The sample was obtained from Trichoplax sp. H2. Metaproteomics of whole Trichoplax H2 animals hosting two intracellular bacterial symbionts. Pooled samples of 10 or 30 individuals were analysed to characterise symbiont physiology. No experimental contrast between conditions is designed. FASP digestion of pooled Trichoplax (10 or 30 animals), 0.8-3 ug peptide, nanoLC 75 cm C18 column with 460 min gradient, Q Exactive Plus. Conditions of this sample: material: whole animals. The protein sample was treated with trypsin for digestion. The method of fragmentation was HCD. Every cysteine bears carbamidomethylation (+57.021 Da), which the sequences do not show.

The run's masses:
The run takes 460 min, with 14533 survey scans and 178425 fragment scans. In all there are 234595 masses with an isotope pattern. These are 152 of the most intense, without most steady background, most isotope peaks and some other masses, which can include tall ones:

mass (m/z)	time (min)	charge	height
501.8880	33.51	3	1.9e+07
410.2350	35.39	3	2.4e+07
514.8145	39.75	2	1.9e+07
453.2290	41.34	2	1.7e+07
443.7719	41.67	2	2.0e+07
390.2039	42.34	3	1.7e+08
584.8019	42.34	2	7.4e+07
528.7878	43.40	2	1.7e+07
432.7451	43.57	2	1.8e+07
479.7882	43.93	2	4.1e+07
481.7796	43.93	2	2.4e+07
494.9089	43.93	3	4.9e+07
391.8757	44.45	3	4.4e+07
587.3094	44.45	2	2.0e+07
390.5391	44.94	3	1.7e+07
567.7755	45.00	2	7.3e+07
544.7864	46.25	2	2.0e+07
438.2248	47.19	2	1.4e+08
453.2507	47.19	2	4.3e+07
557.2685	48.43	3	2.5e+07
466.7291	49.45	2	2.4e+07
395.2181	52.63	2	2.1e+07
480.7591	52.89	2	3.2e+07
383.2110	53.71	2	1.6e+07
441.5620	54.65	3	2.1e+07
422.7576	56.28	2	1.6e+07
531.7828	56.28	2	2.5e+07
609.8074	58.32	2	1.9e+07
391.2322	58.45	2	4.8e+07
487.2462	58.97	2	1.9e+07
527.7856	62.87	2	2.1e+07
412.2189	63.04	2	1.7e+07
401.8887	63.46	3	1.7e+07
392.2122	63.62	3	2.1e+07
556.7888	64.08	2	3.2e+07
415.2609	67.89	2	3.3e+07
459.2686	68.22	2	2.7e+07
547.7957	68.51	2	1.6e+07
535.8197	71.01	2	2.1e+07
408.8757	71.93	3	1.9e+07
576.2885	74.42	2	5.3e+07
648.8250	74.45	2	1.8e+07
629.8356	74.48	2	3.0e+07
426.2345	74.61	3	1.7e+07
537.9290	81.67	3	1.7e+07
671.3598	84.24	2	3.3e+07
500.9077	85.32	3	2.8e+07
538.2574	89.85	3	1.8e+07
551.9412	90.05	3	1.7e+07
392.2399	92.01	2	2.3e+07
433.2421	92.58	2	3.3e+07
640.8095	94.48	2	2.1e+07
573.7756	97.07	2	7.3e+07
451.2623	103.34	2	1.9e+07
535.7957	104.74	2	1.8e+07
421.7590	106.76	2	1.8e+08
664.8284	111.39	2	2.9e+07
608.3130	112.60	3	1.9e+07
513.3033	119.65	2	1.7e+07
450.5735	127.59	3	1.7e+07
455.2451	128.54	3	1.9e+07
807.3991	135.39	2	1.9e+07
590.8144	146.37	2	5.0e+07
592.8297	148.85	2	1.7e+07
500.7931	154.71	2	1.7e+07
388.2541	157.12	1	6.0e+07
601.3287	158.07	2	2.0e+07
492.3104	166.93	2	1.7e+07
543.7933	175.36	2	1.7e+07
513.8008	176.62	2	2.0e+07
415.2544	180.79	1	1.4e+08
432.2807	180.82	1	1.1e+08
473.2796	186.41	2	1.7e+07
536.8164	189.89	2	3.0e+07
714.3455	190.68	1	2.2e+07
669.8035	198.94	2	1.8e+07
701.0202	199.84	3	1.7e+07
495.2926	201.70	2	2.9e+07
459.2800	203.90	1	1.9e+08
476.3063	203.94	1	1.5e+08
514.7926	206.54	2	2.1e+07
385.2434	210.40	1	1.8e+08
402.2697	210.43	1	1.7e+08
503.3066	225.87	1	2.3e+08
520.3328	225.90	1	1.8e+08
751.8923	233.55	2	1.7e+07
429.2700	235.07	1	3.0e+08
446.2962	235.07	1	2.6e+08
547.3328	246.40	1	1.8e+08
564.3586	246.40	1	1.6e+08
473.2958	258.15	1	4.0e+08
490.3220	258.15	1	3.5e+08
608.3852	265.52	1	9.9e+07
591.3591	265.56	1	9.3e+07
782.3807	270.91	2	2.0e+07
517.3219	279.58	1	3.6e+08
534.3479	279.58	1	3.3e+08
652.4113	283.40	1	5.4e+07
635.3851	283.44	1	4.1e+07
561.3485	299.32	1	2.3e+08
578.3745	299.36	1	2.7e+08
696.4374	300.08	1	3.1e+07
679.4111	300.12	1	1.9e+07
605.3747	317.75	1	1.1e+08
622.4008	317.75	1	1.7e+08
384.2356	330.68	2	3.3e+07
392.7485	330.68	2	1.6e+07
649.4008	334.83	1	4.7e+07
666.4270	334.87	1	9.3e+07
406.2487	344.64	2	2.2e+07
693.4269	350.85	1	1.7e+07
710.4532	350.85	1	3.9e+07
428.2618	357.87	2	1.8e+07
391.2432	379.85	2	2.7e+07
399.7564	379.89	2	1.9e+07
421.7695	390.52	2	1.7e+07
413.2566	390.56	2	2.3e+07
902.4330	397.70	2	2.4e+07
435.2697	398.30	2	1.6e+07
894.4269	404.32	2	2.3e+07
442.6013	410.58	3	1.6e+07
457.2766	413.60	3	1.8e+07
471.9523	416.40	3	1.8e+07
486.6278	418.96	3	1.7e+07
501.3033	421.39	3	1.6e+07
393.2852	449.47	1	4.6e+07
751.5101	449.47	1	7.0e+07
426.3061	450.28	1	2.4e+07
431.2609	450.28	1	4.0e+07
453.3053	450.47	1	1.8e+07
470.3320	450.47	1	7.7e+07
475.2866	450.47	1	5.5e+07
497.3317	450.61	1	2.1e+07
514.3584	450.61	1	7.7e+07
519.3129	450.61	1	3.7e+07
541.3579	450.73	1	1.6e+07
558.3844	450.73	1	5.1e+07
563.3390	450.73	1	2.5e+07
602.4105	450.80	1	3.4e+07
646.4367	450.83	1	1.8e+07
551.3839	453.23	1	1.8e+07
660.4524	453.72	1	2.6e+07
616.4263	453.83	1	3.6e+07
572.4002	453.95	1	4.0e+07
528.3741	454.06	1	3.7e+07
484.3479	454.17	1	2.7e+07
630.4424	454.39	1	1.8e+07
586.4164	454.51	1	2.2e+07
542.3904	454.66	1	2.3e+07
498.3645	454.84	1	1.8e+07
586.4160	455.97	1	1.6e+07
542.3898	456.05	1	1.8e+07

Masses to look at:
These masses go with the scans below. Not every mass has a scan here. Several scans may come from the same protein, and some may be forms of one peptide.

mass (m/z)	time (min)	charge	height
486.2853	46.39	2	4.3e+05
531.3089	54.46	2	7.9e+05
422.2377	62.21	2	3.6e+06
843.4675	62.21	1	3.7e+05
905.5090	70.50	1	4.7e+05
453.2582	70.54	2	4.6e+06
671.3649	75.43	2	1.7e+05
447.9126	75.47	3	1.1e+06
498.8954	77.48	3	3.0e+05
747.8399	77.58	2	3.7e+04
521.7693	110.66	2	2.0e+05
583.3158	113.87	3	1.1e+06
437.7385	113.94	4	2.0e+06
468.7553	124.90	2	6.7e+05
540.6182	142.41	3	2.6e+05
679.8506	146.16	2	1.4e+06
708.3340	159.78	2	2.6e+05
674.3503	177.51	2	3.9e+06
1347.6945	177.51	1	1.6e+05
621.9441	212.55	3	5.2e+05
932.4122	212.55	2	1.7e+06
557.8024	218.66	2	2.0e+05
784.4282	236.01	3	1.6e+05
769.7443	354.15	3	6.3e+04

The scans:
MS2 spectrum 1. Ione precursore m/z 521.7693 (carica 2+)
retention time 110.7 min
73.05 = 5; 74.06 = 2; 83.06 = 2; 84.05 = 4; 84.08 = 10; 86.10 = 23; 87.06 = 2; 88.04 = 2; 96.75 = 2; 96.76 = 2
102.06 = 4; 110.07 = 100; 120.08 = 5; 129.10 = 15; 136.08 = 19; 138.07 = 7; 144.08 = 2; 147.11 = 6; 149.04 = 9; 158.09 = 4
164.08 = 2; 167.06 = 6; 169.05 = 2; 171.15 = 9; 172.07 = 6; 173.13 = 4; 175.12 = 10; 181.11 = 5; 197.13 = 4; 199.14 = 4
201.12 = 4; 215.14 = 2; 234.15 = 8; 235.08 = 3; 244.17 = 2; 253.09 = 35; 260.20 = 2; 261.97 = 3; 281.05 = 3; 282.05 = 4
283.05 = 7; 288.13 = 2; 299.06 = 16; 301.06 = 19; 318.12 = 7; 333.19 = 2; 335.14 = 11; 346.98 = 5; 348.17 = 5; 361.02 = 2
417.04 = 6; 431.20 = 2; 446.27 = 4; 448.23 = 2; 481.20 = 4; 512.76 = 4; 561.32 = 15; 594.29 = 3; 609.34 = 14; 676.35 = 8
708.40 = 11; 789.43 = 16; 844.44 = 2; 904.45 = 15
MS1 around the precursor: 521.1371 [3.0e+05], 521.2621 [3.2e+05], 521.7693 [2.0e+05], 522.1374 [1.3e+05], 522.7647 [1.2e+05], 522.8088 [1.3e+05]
Candidate: NGYVYITGR [very high]
Peaks accounted for: 86.10 Imm-L/I, 136.08 Imm-Y, 609.34 y5, 335.14 b3, 708.40 y6, 175.12 y1, 172.07 b2, 446.27 y4, 158.09 y1-NH3, 144.08 a2, 87.06 a1, 333.19 y3, 74.06 Imm-T
Looks chimeric with: HDLDLICR/2 at m/z 521.26, with 253.09 b2, 448.23 y3, 481.20 b4, 561.32 y4, 594.29 b5, 676.35 y5, 789.43 y6, 904.45 y7

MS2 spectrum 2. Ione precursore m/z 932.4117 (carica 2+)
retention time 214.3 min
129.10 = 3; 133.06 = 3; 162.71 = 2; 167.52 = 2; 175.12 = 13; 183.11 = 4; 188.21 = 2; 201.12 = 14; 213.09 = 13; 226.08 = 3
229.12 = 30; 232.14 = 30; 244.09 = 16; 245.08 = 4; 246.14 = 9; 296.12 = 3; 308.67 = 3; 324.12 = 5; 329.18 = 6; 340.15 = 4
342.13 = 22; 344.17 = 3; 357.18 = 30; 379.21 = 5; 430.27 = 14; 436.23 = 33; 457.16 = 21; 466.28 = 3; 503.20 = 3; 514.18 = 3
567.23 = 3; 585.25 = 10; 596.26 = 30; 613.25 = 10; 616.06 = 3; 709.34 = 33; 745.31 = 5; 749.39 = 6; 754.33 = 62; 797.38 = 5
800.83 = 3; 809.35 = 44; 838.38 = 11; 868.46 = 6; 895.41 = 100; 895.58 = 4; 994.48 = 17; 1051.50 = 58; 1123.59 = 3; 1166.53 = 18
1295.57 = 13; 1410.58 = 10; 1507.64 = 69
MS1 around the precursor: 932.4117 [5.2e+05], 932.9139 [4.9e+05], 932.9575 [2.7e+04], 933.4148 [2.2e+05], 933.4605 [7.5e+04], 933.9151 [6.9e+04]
Candidate: IDQPDEDGVGELCGFGR [very high]
Peaks accounted for: 895.41 y8, 1507.64 y14, 754.33 y14²⁺, 1051.50 y10, 809.35 y15-H2O²⁺, 709.34 y6, 436.23 y4, 596.26 y5, 357.18 b3, 229.12 b2, 232.14 y2, 342.13 int. PDE, 457.16 int. PDED, 1166.53 y11, 994.48 y9, 244.09 int. DQ, 201.12 a2, 1295.57 y12, 213.09 int. PD, 175.12 y1, 838.38 y7, 613.25 int. PDEDGV, 1410.58 y13, 329.18 a3, 745.31 y14-H2O²⁺, 379.21 y3, 324.12 int. PDE-H2O, 340.15 b3-NH3, 245.08 int. DE, 514.18 int. PDEDG

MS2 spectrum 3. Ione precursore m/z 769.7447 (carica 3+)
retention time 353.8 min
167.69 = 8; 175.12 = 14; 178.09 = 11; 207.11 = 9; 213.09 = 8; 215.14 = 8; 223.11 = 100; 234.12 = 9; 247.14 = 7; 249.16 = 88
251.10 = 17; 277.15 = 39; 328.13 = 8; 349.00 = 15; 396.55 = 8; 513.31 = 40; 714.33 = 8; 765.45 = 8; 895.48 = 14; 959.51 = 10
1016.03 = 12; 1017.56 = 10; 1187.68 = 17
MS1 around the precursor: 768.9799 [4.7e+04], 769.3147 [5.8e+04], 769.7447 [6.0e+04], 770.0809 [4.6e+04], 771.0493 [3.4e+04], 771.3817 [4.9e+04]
Candidate: YILEDSNTAIAVVENTASLKR [high]
Peaks accounted for: 249.16 a2, 277.15 b2, 1187.68 y11, 175.12 y1, 1016.03 y19²⁺, 959.51 y18²⁺, 1017.56 y9

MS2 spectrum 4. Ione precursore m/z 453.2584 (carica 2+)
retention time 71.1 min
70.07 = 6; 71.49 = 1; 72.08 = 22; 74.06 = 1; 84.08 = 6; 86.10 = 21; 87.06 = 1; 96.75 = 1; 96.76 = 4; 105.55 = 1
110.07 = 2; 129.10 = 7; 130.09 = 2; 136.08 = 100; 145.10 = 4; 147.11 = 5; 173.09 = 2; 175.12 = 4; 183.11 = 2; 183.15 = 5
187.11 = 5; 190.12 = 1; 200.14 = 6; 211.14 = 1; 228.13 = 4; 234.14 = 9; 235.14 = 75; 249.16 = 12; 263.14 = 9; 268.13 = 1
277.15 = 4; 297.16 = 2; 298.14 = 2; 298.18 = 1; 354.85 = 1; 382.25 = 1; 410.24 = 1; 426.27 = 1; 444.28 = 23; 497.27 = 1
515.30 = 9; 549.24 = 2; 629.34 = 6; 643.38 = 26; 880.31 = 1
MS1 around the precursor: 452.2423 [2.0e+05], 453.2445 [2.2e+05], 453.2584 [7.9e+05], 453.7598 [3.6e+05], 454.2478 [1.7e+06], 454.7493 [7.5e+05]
Candidate: YVGAAPISK [high]
Peaks accounted for: 136.08 Imm-Y, 235.14 a2, 643.38 y7, 444.28 y4, 72.08 Imm-V, 86.10 Imm-L/I, 249.16 y5-H2O²⁺, 234.14 y2, 263.14 b2, 129.10 y1-H2O, 70.07 Imm-P, 84.08 Imm-K-NH3, 147.11 y1, 183.15 int. PI-CO, 228.13 int. VGA, 297.16 int. GAAP, 130.09 y1-NH3, 211.14 int. PI, 426.27 y4-H2O, 298.18 int. PIS

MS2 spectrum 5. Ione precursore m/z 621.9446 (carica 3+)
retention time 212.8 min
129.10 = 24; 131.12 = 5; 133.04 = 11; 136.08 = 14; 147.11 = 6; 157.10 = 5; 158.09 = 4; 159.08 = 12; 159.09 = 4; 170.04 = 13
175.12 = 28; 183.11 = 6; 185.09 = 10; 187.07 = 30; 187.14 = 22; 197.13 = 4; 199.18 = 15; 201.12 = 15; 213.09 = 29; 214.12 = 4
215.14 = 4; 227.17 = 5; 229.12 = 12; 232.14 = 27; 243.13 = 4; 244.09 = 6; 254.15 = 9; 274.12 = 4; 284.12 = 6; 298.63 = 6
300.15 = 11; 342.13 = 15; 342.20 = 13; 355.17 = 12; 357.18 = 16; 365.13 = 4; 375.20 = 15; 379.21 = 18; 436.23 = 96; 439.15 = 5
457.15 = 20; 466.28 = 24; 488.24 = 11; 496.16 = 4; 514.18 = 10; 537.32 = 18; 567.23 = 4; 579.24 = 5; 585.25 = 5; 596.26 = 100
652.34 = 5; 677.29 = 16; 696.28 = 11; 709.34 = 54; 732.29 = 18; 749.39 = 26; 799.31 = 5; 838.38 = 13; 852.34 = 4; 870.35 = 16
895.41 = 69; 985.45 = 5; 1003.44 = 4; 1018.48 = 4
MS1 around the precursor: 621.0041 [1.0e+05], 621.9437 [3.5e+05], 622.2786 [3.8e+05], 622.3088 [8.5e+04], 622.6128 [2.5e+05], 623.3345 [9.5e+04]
Same neutral mass as scan 2, at another charge. Shared peaks include scan 2's y1, y2, y3, y4, y5, y6, y7 and y8.
Candidate: IDQPDEDGVGELCGFGR [very high]
Peaks accounted for: 596.26 y5, 436.23 y4, 895.41 y8, 709.34 y6, 187.07 int. GE, 213.09 int. PD, 175.12 y1, 232.14 y2, 129.10 int. GV-CO, 457.15 int. PDED, 379.21 y3, 357.18 b3, 870.35 b8, 342.13 int. PDE, 201.12 a2, 838.38 y7, 229.12 b2, 355.17 y6²⁺, 159.08 int. GE-CO, 300.15 int. GEL, 133.04 Imm-C(cam), 514.18 int. PDEDG, 185.09 int. PD-CO, 298.63 y5²⁺, 244.09 int. DQ, 157.10 int. GV, 274.12 int. LC, 243.13 int. EL, 215.14 int. EL-CO, 214.12 int. GVG, 852.34 b8-H2O, 158.09 y1-NH3, 365.13 int. CGF

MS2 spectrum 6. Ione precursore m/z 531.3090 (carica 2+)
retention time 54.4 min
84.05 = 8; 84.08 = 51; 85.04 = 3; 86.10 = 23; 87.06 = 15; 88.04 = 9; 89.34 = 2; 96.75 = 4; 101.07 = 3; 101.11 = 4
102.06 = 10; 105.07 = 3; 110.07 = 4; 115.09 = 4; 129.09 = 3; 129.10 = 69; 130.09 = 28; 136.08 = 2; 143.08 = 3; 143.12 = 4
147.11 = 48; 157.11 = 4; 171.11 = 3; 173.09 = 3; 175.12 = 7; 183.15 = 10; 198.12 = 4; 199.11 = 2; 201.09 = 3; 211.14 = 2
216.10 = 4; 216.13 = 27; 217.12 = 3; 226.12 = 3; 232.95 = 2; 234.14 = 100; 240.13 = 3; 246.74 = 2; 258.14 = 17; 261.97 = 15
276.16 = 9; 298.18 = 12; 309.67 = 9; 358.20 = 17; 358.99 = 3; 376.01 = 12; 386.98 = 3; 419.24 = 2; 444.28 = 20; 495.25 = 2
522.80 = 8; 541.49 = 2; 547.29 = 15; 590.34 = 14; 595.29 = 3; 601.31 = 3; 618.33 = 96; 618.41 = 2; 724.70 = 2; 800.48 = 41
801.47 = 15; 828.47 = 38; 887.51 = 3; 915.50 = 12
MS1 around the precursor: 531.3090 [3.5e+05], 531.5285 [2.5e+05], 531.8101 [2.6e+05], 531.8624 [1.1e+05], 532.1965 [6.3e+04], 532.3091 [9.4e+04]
Relative to scan 4, the neutral mass is about 156.10 Da heavier. Shared peaks include scan 4's y1, y2 and y4. Shifted by that mass: scan 4's b2 to 419.24 (b3 here).
Candidate: RYVGAAPISK [very high]
Peaks accounted for: 234.14 y2, 618.33 b6, 129.10 y1-H2O, 84.08 Imm-K-NH3, 147.11 y1, 800.48 a8, 828.47 b8, 130.09 y1-NH3, 216.13 y2-H2O, 86.10 Imm-L/I, 444.28 y4, 358.20 b7²⁺, 547.29 b5, 590.34 a6, 298.18 int. PIS, 915.50 b9, 183.15 int. PI-CO, 309.67 b6²⁺, 522.80 p-NH3²⁺, 115.09 int. AA-CO, 101.11 Imm-K, 887.51 y9-H2O, 601.31 b6-NH3, 217.12 y2-NH3, 143.08 int. AA, 240.13 int. AAP, 136.08 Imm-Y, 419.24 b3, 211.14 int. PI

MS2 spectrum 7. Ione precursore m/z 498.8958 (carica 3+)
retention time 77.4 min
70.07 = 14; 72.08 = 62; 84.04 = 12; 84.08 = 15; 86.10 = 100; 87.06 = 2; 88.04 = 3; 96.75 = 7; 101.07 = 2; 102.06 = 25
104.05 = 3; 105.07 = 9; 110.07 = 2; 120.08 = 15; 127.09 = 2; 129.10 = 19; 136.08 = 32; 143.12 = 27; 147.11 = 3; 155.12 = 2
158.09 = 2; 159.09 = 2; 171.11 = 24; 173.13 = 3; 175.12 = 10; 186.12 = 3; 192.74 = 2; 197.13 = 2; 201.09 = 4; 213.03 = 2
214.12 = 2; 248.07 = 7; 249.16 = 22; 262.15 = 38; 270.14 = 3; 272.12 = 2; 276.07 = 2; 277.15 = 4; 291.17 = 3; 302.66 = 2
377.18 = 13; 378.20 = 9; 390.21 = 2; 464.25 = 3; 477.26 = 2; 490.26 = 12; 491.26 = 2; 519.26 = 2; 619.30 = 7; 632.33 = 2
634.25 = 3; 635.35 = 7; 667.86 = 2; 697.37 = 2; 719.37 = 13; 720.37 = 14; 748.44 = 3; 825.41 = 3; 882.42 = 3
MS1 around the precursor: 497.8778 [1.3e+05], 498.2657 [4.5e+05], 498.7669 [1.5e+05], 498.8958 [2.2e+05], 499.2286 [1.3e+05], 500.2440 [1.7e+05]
Candidate: LGKDMSDEELDSR [very high]
Peaks accounted for: 86.10 Imm-L/I, 262.15 y2, 143.12 a2, 102.06 Imm-E, 171.11 b2, 84.08 Imm-K-NH3, 377.18 y3, 490.26 y4, 84.04 Imm-E-H2O, 175.12 y1, 619.30 y5, 104.05 Imm-M, 88.04 Imm-D, 158.09 y1-NH3

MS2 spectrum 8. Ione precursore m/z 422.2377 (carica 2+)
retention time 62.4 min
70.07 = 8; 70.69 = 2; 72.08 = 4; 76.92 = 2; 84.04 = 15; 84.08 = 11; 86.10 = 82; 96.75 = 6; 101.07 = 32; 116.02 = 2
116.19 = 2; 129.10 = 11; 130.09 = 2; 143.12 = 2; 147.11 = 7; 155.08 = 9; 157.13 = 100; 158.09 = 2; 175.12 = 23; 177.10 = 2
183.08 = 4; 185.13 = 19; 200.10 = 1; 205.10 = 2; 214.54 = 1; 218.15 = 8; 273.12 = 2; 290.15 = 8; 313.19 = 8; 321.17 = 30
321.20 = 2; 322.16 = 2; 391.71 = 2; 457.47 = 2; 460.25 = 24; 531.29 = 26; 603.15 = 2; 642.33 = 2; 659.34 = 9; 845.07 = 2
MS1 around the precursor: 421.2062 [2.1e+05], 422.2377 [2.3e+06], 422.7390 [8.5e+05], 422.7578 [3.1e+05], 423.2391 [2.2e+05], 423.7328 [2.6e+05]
Candidate: AIQAGLDR [very high]
Peaks accounted for: 157.13 a2, 86.10 Imm-L/I, 101.07 Imm-Q, 321.17 y6-H2O²⁺, 531.29 y5, 460.25 y4, 175.12 y1, 185.13 b2, 84.04 Imm-Q-NH3, 659.34 y6, 290.15 y2, 313.19 b3, 273.12 y2-NH3, 158.09 y1-NH3, 200.10 int. QA

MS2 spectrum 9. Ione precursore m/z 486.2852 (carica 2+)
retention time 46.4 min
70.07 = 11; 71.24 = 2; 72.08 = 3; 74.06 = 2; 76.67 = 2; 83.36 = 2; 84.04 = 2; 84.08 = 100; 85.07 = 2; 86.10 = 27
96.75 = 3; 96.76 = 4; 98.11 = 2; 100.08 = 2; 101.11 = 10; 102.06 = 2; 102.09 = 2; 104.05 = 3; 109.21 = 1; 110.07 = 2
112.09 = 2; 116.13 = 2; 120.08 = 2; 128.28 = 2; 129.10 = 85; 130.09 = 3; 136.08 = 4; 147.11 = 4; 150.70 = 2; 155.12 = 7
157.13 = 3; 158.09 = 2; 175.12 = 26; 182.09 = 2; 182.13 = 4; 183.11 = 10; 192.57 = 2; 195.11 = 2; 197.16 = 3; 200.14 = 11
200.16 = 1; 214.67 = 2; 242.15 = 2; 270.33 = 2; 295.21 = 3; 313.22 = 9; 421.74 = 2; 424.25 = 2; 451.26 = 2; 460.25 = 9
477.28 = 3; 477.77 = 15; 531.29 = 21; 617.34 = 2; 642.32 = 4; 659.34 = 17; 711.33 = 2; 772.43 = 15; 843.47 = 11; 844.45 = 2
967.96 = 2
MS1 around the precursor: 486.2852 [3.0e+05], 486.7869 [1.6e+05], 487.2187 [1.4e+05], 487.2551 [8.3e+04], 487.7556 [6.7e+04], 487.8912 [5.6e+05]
Against scan 8, the neutral mass is about 128.09 Da heavier. Recurring here: that scan's y1, y4, y5 and y6. Moved by the same mass: scan 8's b2 to 313.22 (b3 here).
Candidate: KAIQAGLDR [very high]
Peaks accounted for: 84.08 Imm-K-NH3, 86.10 Imm-L/I, 175.12 y1, 531.29 y5, 659.34 y6, 772.43 y7, 477.77 p-NH3²⁺, 843.47 y8, 200.14 b2, 101.11 a1, 183.11 b2-NH3, 460.25 y4, 313.22 b3, 182.13 b2-H2O, 642.32 y6-NH3, 295.21 b3-H2O, 477.28 p-H2O²⁺, 424.25 b4-NH3, 158.09 y1-NH3, 242.15 int. IQ, 84.04 Imm-Q-NH3, 112.09 Imm-R-NH3

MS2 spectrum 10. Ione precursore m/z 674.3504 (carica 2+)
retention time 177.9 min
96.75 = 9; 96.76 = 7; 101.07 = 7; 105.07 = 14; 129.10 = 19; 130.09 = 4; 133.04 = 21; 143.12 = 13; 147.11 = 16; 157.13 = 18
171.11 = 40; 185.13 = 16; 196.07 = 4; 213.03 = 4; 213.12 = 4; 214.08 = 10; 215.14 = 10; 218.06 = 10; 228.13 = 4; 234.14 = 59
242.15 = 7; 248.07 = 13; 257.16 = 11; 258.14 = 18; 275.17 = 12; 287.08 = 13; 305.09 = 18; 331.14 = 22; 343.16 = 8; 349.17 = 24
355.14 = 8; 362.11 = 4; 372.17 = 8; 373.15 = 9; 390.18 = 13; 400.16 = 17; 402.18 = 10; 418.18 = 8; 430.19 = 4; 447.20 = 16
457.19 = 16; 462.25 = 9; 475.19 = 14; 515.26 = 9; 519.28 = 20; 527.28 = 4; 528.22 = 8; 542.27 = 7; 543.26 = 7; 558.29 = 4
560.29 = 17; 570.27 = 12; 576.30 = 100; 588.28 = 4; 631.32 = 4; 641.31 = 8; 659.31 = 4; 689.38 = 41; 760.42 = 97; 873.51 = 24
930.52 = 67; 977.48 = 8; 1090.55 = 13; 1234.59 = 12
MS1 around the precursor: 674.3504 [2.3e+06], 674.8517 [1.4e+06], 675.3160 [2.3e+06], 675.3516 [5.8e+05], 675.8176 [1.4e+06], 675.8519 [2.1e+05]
Candidate: LGSCGIAIGGLDSK [very high]
Peaks accounted for: 576.30 y6, 760.42 y8, 930.52 y10, 234.14 y2, 689.38 y7, 171.11 b2, 349.17 y3, 873.51 y9, 331.14 int. CGI, 133.04 Imm-C(cam), 519.28 y5, 129.10 y1-H2O, 157.13 int. IA-CO, 258.14 b3, 305.09 int. GSC, 560.29 a6, 400.16 b4-H2O, 447.20 a5, 147.11 y1, 457.19 b5-H2O, 185.13 int. IA, 475.19 b5, 1090.55 y11, 248.07 int. SC, 287.08 int. GSC-H2O, 390.18 a4, 143.12 a2, 570.27 b6-H2O, 218.06 int. CG, 402.18 int. CGIA, 462.25 y4, 343.16 int. GGLD, 641.31 b7-H2O, 418.18 b4, 242.15 int. GIA, 588.28 b6, 130.09 y1-NH3, 558.29 y6-H2O, 631.32 a7, 659.31 b7, 228.13 int. IGG, 362.11 int. GSCG

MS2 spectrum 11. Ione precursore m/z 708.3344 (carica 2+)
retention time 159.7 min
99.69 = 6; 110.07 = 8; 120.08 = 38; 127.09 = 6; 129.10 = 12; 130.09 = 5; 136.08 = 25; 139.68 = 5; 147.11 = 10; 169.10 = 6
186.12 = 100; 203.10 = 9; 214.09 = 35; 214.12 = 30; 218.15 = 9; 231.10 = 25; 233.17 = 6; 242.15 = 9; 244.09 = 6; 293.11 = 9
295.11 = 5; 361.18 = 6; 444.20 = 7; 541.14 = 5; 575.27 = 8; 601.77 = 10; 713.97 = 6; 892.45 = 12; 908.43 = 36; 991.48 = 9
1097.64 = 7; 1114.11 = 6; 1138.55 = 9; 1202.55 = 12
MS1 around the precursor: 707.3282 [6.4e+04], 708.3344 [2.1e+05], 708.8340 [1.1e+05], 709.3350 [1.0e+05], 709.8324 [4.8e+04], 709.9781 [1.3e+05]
Candidate: NVFM[Oxidation]GYLNNEAK [very high]
Peaks accounted for: 186.12 a2, 120.08 Imm-F, 908.43 y8, 214.12 b2, 136.08 Imm-Y, 129.10 y1-H2O, 1202.55 y10, 147.11 y1, 601.77 y10²⁺, 991.48 y9-CH4SO, 218.15 y2, 1138.55 y10-CH4SO, 575.27 y5, 444.20 y4-NH3, 361.18 b3, 244.09 int. NE, 295.11 int. FM[Oxidation], 130.09 y1-NH3

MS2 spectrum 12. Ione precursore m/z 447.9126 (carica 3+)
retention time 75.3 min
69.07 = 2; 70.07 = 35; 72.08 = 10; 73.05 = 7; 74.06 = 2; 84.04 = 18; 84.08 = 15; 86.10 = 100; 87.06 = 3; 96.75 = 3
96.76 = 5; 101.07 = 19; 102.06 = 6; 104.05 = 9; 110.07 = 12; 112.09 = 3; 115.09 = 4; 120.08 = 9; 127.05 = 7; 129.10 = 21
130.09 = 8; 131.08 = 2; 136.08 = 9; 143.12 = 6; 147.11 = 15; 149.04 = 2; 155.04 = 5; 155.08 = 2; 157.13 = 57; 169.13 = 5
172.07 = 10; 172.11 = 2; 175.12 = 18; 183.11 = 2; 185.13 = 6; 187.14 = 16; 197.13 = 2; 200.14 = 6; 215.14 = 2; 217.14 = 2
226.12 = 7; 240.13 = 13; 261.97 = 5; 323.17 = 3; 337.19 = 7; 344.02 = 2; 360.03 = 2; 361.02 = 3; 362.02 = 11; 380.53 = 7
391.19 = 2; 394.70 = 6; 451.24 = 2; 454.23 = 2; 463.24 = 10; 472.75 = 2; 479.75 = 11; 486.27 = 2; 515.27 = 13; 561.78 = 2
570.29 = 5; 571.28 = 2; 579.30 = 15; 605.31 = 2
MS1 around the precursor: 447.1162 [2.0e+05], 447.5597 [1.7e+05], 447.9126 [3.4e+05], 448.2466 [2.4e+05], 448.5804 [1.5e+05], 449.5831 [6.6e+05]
Candidate: AIQAGLDRVNER [very high]
Peaks accounted for: 86.10 Imm-L/I, 157.13 a2, 101.07 Imm-Q, 175.12 y1, 84.04 Imm-E-H2O, 579.30 y10²⁺, 515.27 y9²⁺, 479.75 y8²⁺, 72.08 Imm-V, 337.19 y5²⁺, 185.13 b2, 394.70 y6²⁺, 102.06 Imm-E, 570.29 y10-H2O²⁺, 87.06 Imm-N, 112.09 Imm-R-NH3, 451.24 y7²⁺

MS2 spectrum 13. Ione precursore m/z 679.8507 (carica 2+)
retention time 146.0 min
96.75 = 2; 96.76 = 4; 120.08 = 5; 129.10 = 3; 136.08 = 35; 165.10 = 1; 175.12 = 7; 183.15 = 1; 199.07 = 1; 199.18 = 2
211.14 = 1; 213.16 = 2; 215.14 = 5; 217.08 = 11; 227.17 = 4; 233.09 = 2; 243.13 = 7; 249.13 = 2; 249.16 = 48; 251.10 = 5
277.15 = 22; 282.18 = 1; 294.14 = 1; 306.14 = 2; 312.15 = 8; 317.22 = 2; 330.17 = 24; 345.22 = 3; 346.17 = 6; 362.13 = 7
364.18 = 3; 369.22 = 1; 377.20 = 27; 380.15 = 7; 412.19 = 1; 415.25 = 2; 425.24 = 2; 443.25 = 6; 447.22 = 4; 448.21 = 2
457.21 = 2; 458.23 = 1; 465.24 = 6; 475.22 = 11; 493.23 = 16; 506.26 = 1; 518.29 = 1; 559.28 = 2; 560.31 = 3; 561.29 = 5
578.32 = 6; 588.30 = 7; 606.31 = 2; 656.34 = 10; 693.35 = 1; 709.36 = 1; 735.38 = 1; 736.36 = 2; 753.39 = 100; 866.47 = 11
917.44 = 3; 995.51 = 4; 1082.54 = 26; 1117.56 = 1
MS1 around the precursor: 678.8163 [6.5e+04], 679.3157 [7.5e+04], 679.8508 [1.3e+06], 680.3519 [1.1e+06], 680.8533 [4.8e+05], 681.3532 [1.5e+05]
Candidate: LYSELPPTGPER [very high]
Peaks accounted for: 753.39 y7, 249.16 a2, 136.08 Imm-Y, 377.20 y7²⁺, 1082.54 y10, 330.17 int. SEL, 277.15 b2, 493.23 b4, 866.47 y8, 475.22 b4-H2O, 217.08 int. SE, 656.34 y6, 312.15 int. SEL-H2O, 362.13 int. YSE-H2O, 380.15 int. YSE, 243.13 int. EL, 588.30 b5-H2O, 175.12 y1, 578.32 a5, 346.17 b3-H2O, 465.24 a4, 251.10 int. YS, 215.14 int. EL-CO, 995.51 y9, 364.18 b3, 233.09 int. YS-H2O, 559.28 y5, 736.36 y7-NH3, 606.31 b5, 735.38 y7-H2O, 211.14 int. LP, 458.23 y4, 199.07 int. SE-H2O, 183.15 int. LP-CO

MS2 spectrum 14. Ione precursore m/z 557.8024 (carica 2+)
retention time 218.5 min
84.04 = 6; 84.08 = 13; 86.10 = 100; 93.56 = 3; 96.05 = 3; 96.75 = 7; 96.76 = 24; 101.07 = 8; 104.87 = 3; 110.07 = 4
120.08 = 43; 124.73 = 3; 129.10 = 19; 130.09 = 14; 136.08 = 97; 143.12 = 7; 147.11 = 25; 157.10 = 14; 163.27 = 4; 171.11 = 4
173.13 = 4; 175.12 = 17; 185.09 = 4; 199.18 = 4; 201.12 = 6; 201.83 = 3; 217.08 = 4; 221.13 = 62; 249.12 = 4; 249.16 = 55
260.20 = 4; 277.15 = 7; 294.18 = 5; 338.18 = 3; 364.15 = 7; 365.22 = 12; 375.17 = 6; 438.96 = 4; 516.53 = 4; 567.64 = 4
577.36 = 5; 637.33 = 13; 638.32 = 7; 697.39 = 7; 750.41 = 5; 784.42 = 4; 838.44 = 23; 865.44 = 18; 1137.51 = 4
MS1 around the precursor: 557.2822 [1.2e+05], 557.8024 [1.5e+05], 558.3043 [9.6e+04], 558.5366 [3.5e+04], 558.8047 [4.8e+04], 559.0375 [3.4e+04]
Candidate: YLTCLVAFK [very high]
Peaks accounted for: 86.10 Imm-L/I, 136.08 Imm-Y, 249.16 a2, 120.08 Imm-F, 147.11 y1, 838.44 y7, 129.10 y1-H2O, 130.09 y1-NH3, 84.08 Imm-K-NH3, 365.22 y3, 277.15 b2, 143.12 int. VA-CO, 375.17 int. LTC, 577.36 y5, 294.18 y2, 171.11 int. VA
Looks chimeric with: TFDLGIEYR/2 at m/z 557.28, with 175.12 y1, 249.12 b2, 338.18 y2, 364.15 b3, 637.33 y5, 750.41 y6, 865.44 y7

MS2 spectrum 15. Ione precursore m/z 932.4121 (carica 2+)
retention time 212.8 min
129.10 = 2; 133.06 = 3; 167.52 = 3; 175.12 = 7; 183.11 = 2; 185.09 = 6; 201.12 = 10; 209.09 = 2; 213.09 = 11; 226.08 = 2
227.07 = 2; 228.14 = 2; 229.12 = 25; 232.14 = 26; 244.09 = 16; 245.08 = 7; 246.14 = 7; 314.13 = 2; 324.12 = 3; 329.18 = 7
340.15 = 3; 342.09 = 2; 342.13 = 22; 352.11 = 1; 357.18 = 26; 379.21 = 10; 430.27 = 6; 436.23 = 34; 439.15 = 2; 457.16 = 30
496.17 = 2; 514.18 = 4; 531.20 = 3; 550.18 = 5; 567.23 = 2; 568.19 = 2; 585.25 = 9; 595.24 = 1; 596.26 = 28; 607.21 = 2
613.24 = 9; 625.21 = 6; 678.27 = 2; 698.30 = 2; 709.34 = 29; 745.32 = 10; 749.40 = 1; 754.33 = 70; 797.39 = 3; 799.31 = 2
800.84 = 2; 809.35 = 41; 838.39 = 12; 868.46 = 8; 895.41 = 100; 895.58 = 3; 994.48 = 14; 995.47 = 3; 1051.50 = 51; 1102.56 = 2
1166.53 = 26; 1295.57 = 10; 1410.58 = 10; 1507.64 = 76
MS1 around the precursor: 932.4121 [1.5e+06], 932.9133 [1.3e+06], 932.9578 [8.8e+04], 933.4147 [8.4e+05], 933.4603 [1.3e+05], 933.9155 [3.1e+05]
Same precursor as scan 2, but 2 min earlier. Recurring here: scan 2's y8, y9, y10, y11, y12, y13, y14 and y14²⁺.
Candidate: IDQPDEDGVGELCGFGR [very high]
Peaks accounted for: 895.41 y8, 1507.64 y14, 754.33 y14²⁺, 1051.50 y10, 809.35 y15-H2O²⁺, 436.23 y4, 457.16 int. PDED, 709.34 y6, 596.26 y5, 357.18 b3, 232.14 y2, 1166.53 y11, 229.12 b2, 342.13 int. PDE, 244.09 int. DQ, 994.48 y9, 838.39 y7, 213.09 int. PD, 201.12 a2, 1295.57 y12, 1410.58 y13, 379.21 y3, 745.32 y14-H2O²⁺, 613.24 int. PDEDGV, 329.18 a3, 245.08 int. DE, 175.12 y1, 185.09 int. PD-CO, 324.12 int. PDE-H2O, 340.15 b3-NH3, 698.30 b6, 227.07 int. DE-H2O

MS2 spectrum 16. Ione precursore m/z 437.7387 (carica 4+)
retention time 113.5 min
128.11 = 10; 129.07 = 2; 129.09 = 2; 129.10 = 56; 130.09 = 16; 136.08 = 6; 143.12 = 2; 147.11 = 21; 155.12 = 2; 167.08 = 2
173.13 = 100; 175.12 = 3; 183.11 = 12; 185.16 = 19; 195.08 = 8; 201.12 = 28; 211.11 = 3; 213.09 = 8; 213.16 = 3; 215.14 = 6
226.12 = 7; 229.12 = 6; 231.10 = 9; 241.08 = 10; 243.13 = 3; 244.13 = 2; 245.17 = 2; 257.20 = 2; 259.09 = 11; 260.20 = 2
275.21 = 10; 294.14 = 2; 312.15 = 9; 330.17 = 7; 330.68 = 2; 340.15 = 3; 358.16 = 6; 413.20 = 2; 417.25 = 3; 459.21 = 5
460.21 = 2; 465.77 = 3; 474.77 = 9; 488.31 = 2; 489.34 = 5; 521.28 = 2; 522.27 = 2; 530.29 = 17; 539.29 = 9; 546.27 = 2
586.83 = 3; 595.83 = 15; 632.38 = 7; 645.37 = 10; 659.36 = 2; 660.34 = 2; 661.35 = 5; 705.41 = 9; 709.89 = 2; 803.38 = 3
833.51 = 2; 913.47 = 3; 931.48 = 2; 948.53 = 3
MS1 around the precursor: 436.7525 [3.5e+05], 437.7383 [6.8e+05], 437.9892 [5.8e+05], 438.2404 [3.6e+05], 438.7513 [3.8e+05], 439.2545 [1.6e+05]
Candidate: TVEEVIEDKTDTIKK [very high]
Peaks accounted for: 173.13 a2, 129.10 y1-H2O, 201.12 b2, 147.11 y1, 185.16 int. VI-CO, 530.29 y9-H2O²⁺, 130.09 y1-NH3, 595.83 y10²⁺, 183.11 b2-H2O, 259.09 int. EE, 241.08 int. EE-H2O, 645.37 y11²⁺, 275.21 y2, 539.29 y9²⁺, 312.15 b3-H2O, 231.10 int. EE-CO, 705.41 y6, 474.77 y8²⁺, 330.17 b3, 229.12 int. VE, 215.14 int. TI, 358.16 int. VEE, 489.34 y4, 459.21 b4, 213.16 int. VI, 340.15 int. VEE-H2O, 417.25 y7²⁺, 586.83 y10-H2O²⁺, 465.77 y8-H2O²⁺, 948.53 y8, 243.13 int. IE, 211.11 int. VE-H2O, 244.13 int. DK, 245.17 y4²⁺, 709.89 y12²⁺, 257.20 y2-H2O, 833.51 y7, 522.27 b9²⁺

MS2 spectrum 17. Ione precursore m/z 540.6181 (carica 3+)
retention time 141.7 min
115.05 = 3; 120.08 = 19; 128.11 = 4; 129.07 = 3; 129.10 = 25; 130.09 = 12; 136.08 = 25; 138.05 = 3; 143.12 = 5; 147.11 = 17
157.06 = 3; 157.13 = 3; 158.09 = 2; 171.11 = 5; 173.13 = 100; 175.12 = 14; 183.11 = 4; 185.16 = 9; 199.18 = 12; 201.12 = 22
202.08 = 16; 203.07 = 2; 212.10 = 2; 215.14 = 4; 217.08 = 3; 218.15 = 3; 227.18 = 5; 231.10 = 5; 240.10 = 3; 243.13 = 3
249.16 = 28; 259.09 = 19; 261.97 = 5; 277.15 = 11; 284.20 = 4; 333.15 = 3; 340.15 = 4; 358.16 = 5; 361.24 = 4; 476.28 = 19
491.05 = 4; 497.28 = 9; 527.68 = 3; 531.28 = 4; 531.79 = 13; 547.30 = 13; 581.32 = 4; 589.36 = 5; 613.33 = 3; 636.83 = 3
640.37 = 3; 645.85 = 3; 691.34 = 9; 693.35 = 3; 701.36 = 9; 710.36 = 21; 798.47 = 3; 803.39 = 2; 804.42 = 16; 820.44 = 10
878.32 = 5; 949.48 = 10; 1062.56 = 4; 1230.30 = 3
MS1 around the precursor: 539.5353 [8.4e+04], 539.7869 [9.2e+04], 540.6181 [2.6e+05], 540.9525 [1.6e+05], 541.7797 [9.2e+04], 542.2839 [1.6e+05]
Against scan 16, the neutral mass is about 128.09 Da lighter. The peaks in common include scan 16's b2 and y1. Moved by the same mass, divided by the ion's charge: scan 16's y4 to 361.24 (y3 here), y8 to 820.44 (y7 here), y10²⁺ to 531.79 (y9²⁺ here), y11²⁺ to 581.32 (y10²⁺ here), y12²⁺ to 645.85 (y11²⁺ here).
Candidate: TVEEVIEDKTDTIK [very high]
Peaks accounted for: 173.13 a2, 129.10 y1-H2O, 201.12 b2, 710.36 y12²⁺, 147.11 y1, 531.79 y9²⁺, 130.09 y1-NH3, 949.48 y8, 820.44 y7, 701.36 y12-H2O²⁺, 358.16 int. VEE, 340.15 int. VEE-H2O, 1062.56 y9, 581.32 y10²⁺, 183.11 b2-H2O, 361.24 y3, 645.85 y11²⁺, 636.83 y11-H2O²⁺

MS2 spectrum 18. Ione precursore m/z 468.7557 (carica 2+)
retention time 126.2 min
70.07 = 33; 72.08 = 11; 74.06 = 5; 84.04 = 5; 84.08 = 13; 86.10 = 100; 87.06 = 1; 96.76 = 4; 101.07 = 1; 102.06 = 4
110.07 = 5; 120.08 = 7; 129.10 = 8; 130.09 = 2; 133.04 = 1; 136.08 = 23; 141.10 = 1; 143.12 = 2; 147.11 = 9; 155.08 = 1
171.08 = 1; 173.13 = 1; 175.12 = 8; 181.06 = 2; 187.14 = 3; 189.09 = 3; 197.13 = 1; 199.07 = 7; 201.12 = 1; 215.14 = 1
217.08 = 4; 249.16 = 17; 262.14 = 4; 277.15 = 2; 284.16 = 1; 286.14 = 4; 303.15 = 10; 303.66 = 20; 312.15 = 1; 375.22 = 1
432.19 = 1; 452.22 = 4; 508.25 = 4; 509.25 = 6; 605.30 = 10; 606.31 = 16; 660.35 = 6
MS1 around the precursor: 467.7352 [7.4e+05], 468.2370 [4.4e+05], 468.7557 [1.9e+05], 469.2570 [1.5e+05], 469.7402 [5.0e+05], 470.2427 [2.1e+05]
Candidate: LYADVIDK [high]
Peaks accounted for: 86.10 Imm-L/I, 136.08 Imm-Y, 249.16 a2, 84.08 Imm-K-NH3, 72.08 Imm-V, 147.11 y1, 129.10 y1-H2O, 660.35 y6, 286.14 int. ADV, 262.14 y2, 130.09 y1-NH3, 277.15 b2, 375.22 y3

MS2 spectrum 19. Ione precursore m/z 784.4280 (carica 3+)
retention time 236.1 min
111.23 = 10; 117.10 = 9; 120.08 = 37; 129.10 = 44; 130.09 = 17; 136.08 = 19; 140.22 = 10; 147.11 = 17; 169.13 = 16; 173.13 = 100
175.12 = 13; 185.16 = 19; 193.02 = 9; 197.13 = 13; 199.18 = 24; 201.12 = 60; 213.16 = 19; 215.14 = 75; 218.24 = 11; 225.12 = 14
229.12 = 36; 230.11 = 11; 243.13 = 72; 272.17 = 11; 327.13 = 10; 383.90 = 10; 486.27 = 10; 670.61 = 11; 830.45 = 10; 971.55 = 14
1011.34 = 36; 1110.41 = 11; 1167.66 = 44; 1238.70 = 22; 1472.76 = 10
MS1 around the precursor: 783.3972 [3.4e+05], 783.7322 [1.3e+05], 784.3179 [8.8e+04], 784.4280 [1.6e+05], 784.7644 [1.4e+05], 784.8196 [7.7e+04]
Candidate: EIIITSGGENVAPVPIEEDIKK [low]
Peaks accounted for: 215.14 a2, 243.13 b2, 129.10 y1-H2O, 1167.66 y10, 1238.70 y11, 130.09 y1-NH3, 147.11 y1, 971.55 y8, 225.12 b2-H2O, 486.27 y8²⁺

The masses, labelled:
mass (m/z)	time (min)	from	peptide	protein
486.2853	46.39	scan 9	KAIQAGLDR	long-chain-fatty-acid--CoA ligase (B3RRR3)
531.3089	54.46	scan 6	RYVGAAPISK	long-chain-fatty-acid--CoA ligase (B3RRR3)
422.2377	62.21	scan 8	AIQAGLDR	long-chain-fatty-acid--CoA ligase (B3RRR3)
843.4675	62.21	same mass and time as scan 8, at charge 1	AIQAGLDR	long-chain-fatty-acid--CoA ligase (B3RRR3)
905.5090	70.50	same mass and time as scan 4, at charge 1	YVGAAPISK	long-chain-fatty-acid--CoA ligase (B3RRR3)
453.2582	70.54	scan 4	YVGAAPISK	long-chain-fatty-acid--CoA ligase (B3RRR3)
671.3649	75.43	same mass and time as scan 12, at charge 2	AIQAGLDRVNER	long-chain-fatty-acid--CoA ligase (B3RRR3)
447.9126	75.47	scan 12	AIQAGLDRVNER	long-chain-fatty-acid--CoA ligase (B3RRR3)
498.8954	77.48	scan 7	LGKDMSDEELDSR	long-chain-fatty-acid--CoA ligase (B3RRR3)
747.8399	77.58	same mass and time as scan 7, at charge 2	LGKDMSDEELDSR	long-chain-fatty-acid--CoA ligase (B3RRR3)
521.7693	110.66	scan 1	NGYVYITGR	long-chain-fatty-acid--CoA ligase (B3RRR3)
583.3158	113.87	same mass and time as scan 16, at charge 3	TVEEVIEDKTDTIKK	long-chain-fatty-acid--CoA ligase (B3RRR3)
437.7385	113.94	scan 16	TVEEVIEDKTDTIKK	long-chain-fatty-acid--CoA ligase (B3RRR3)
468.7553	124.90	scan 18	LYADVIDK	long-chain-fatty-acid--CoA ligase (B3RRR3)
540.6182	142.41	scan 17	TVEEVIEDKTDTIK	long-chain-fatty-acid--CoA ligase (B3RRR3)
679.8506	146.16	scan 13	LYSELPPTGPER	long-chain-fatty-acid--CoA ligase (B3RRR3)
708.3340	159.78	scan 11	NVFM[Oxidation]GYLNNEAK	long-chain-fatty-acid--CoA ligase (B3RRR3)
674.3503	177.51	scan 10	LGSCGIAIGGLDSK	long-chain-fatty-acid--CoA ligase (B3RRR3)
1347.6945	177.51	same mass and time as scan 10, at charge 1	LGSCGIAIGGLDSK	long-chain-fatty-acid--CoA ligase (B3RRR3)
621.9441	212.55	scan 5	IDQPDEDGVGELCGFGR	long-chain-fatty-acid--CoA ligase (B3RRR3)
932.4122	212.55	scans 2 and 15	IDQPDEDGVGELCGFGR	long-chain-fatty-acid--CoA ligase (B3RRR3)
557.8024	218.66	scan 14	YLTCLVAFK	long-chain-fatty-acid--CoA ligase (B3RRR3)
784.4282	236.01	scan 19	EIIITSGGENVAPVPIEEDIKK (uncertain)	long-chain-fatty-acid--CoA ligase (B3RRR3), if the peptide is right
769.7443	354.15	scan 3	YILEDSNTAIAVVENTASLKR	long-chain-fatty-acid--CoA ligase (B3RRR3)

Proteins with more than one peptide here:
- Scans 1, 2, 3, 4, 5, 6, 7, 8, 9, 10, 11, 12, 13, 14, 15, 16, 17 and 18: 16 peptides of long-chain-fatty-acid--CoA ligase (TRIADDRAFT_49993, B3RRR3, Trichoplax adhaerens). These scans cover residues 70-90, 127-139, 182-193, 320-329, 365-407, 429-437, 478-486, 517-543 and 582-589 of its 594 residues. Scan 19 may belong here too.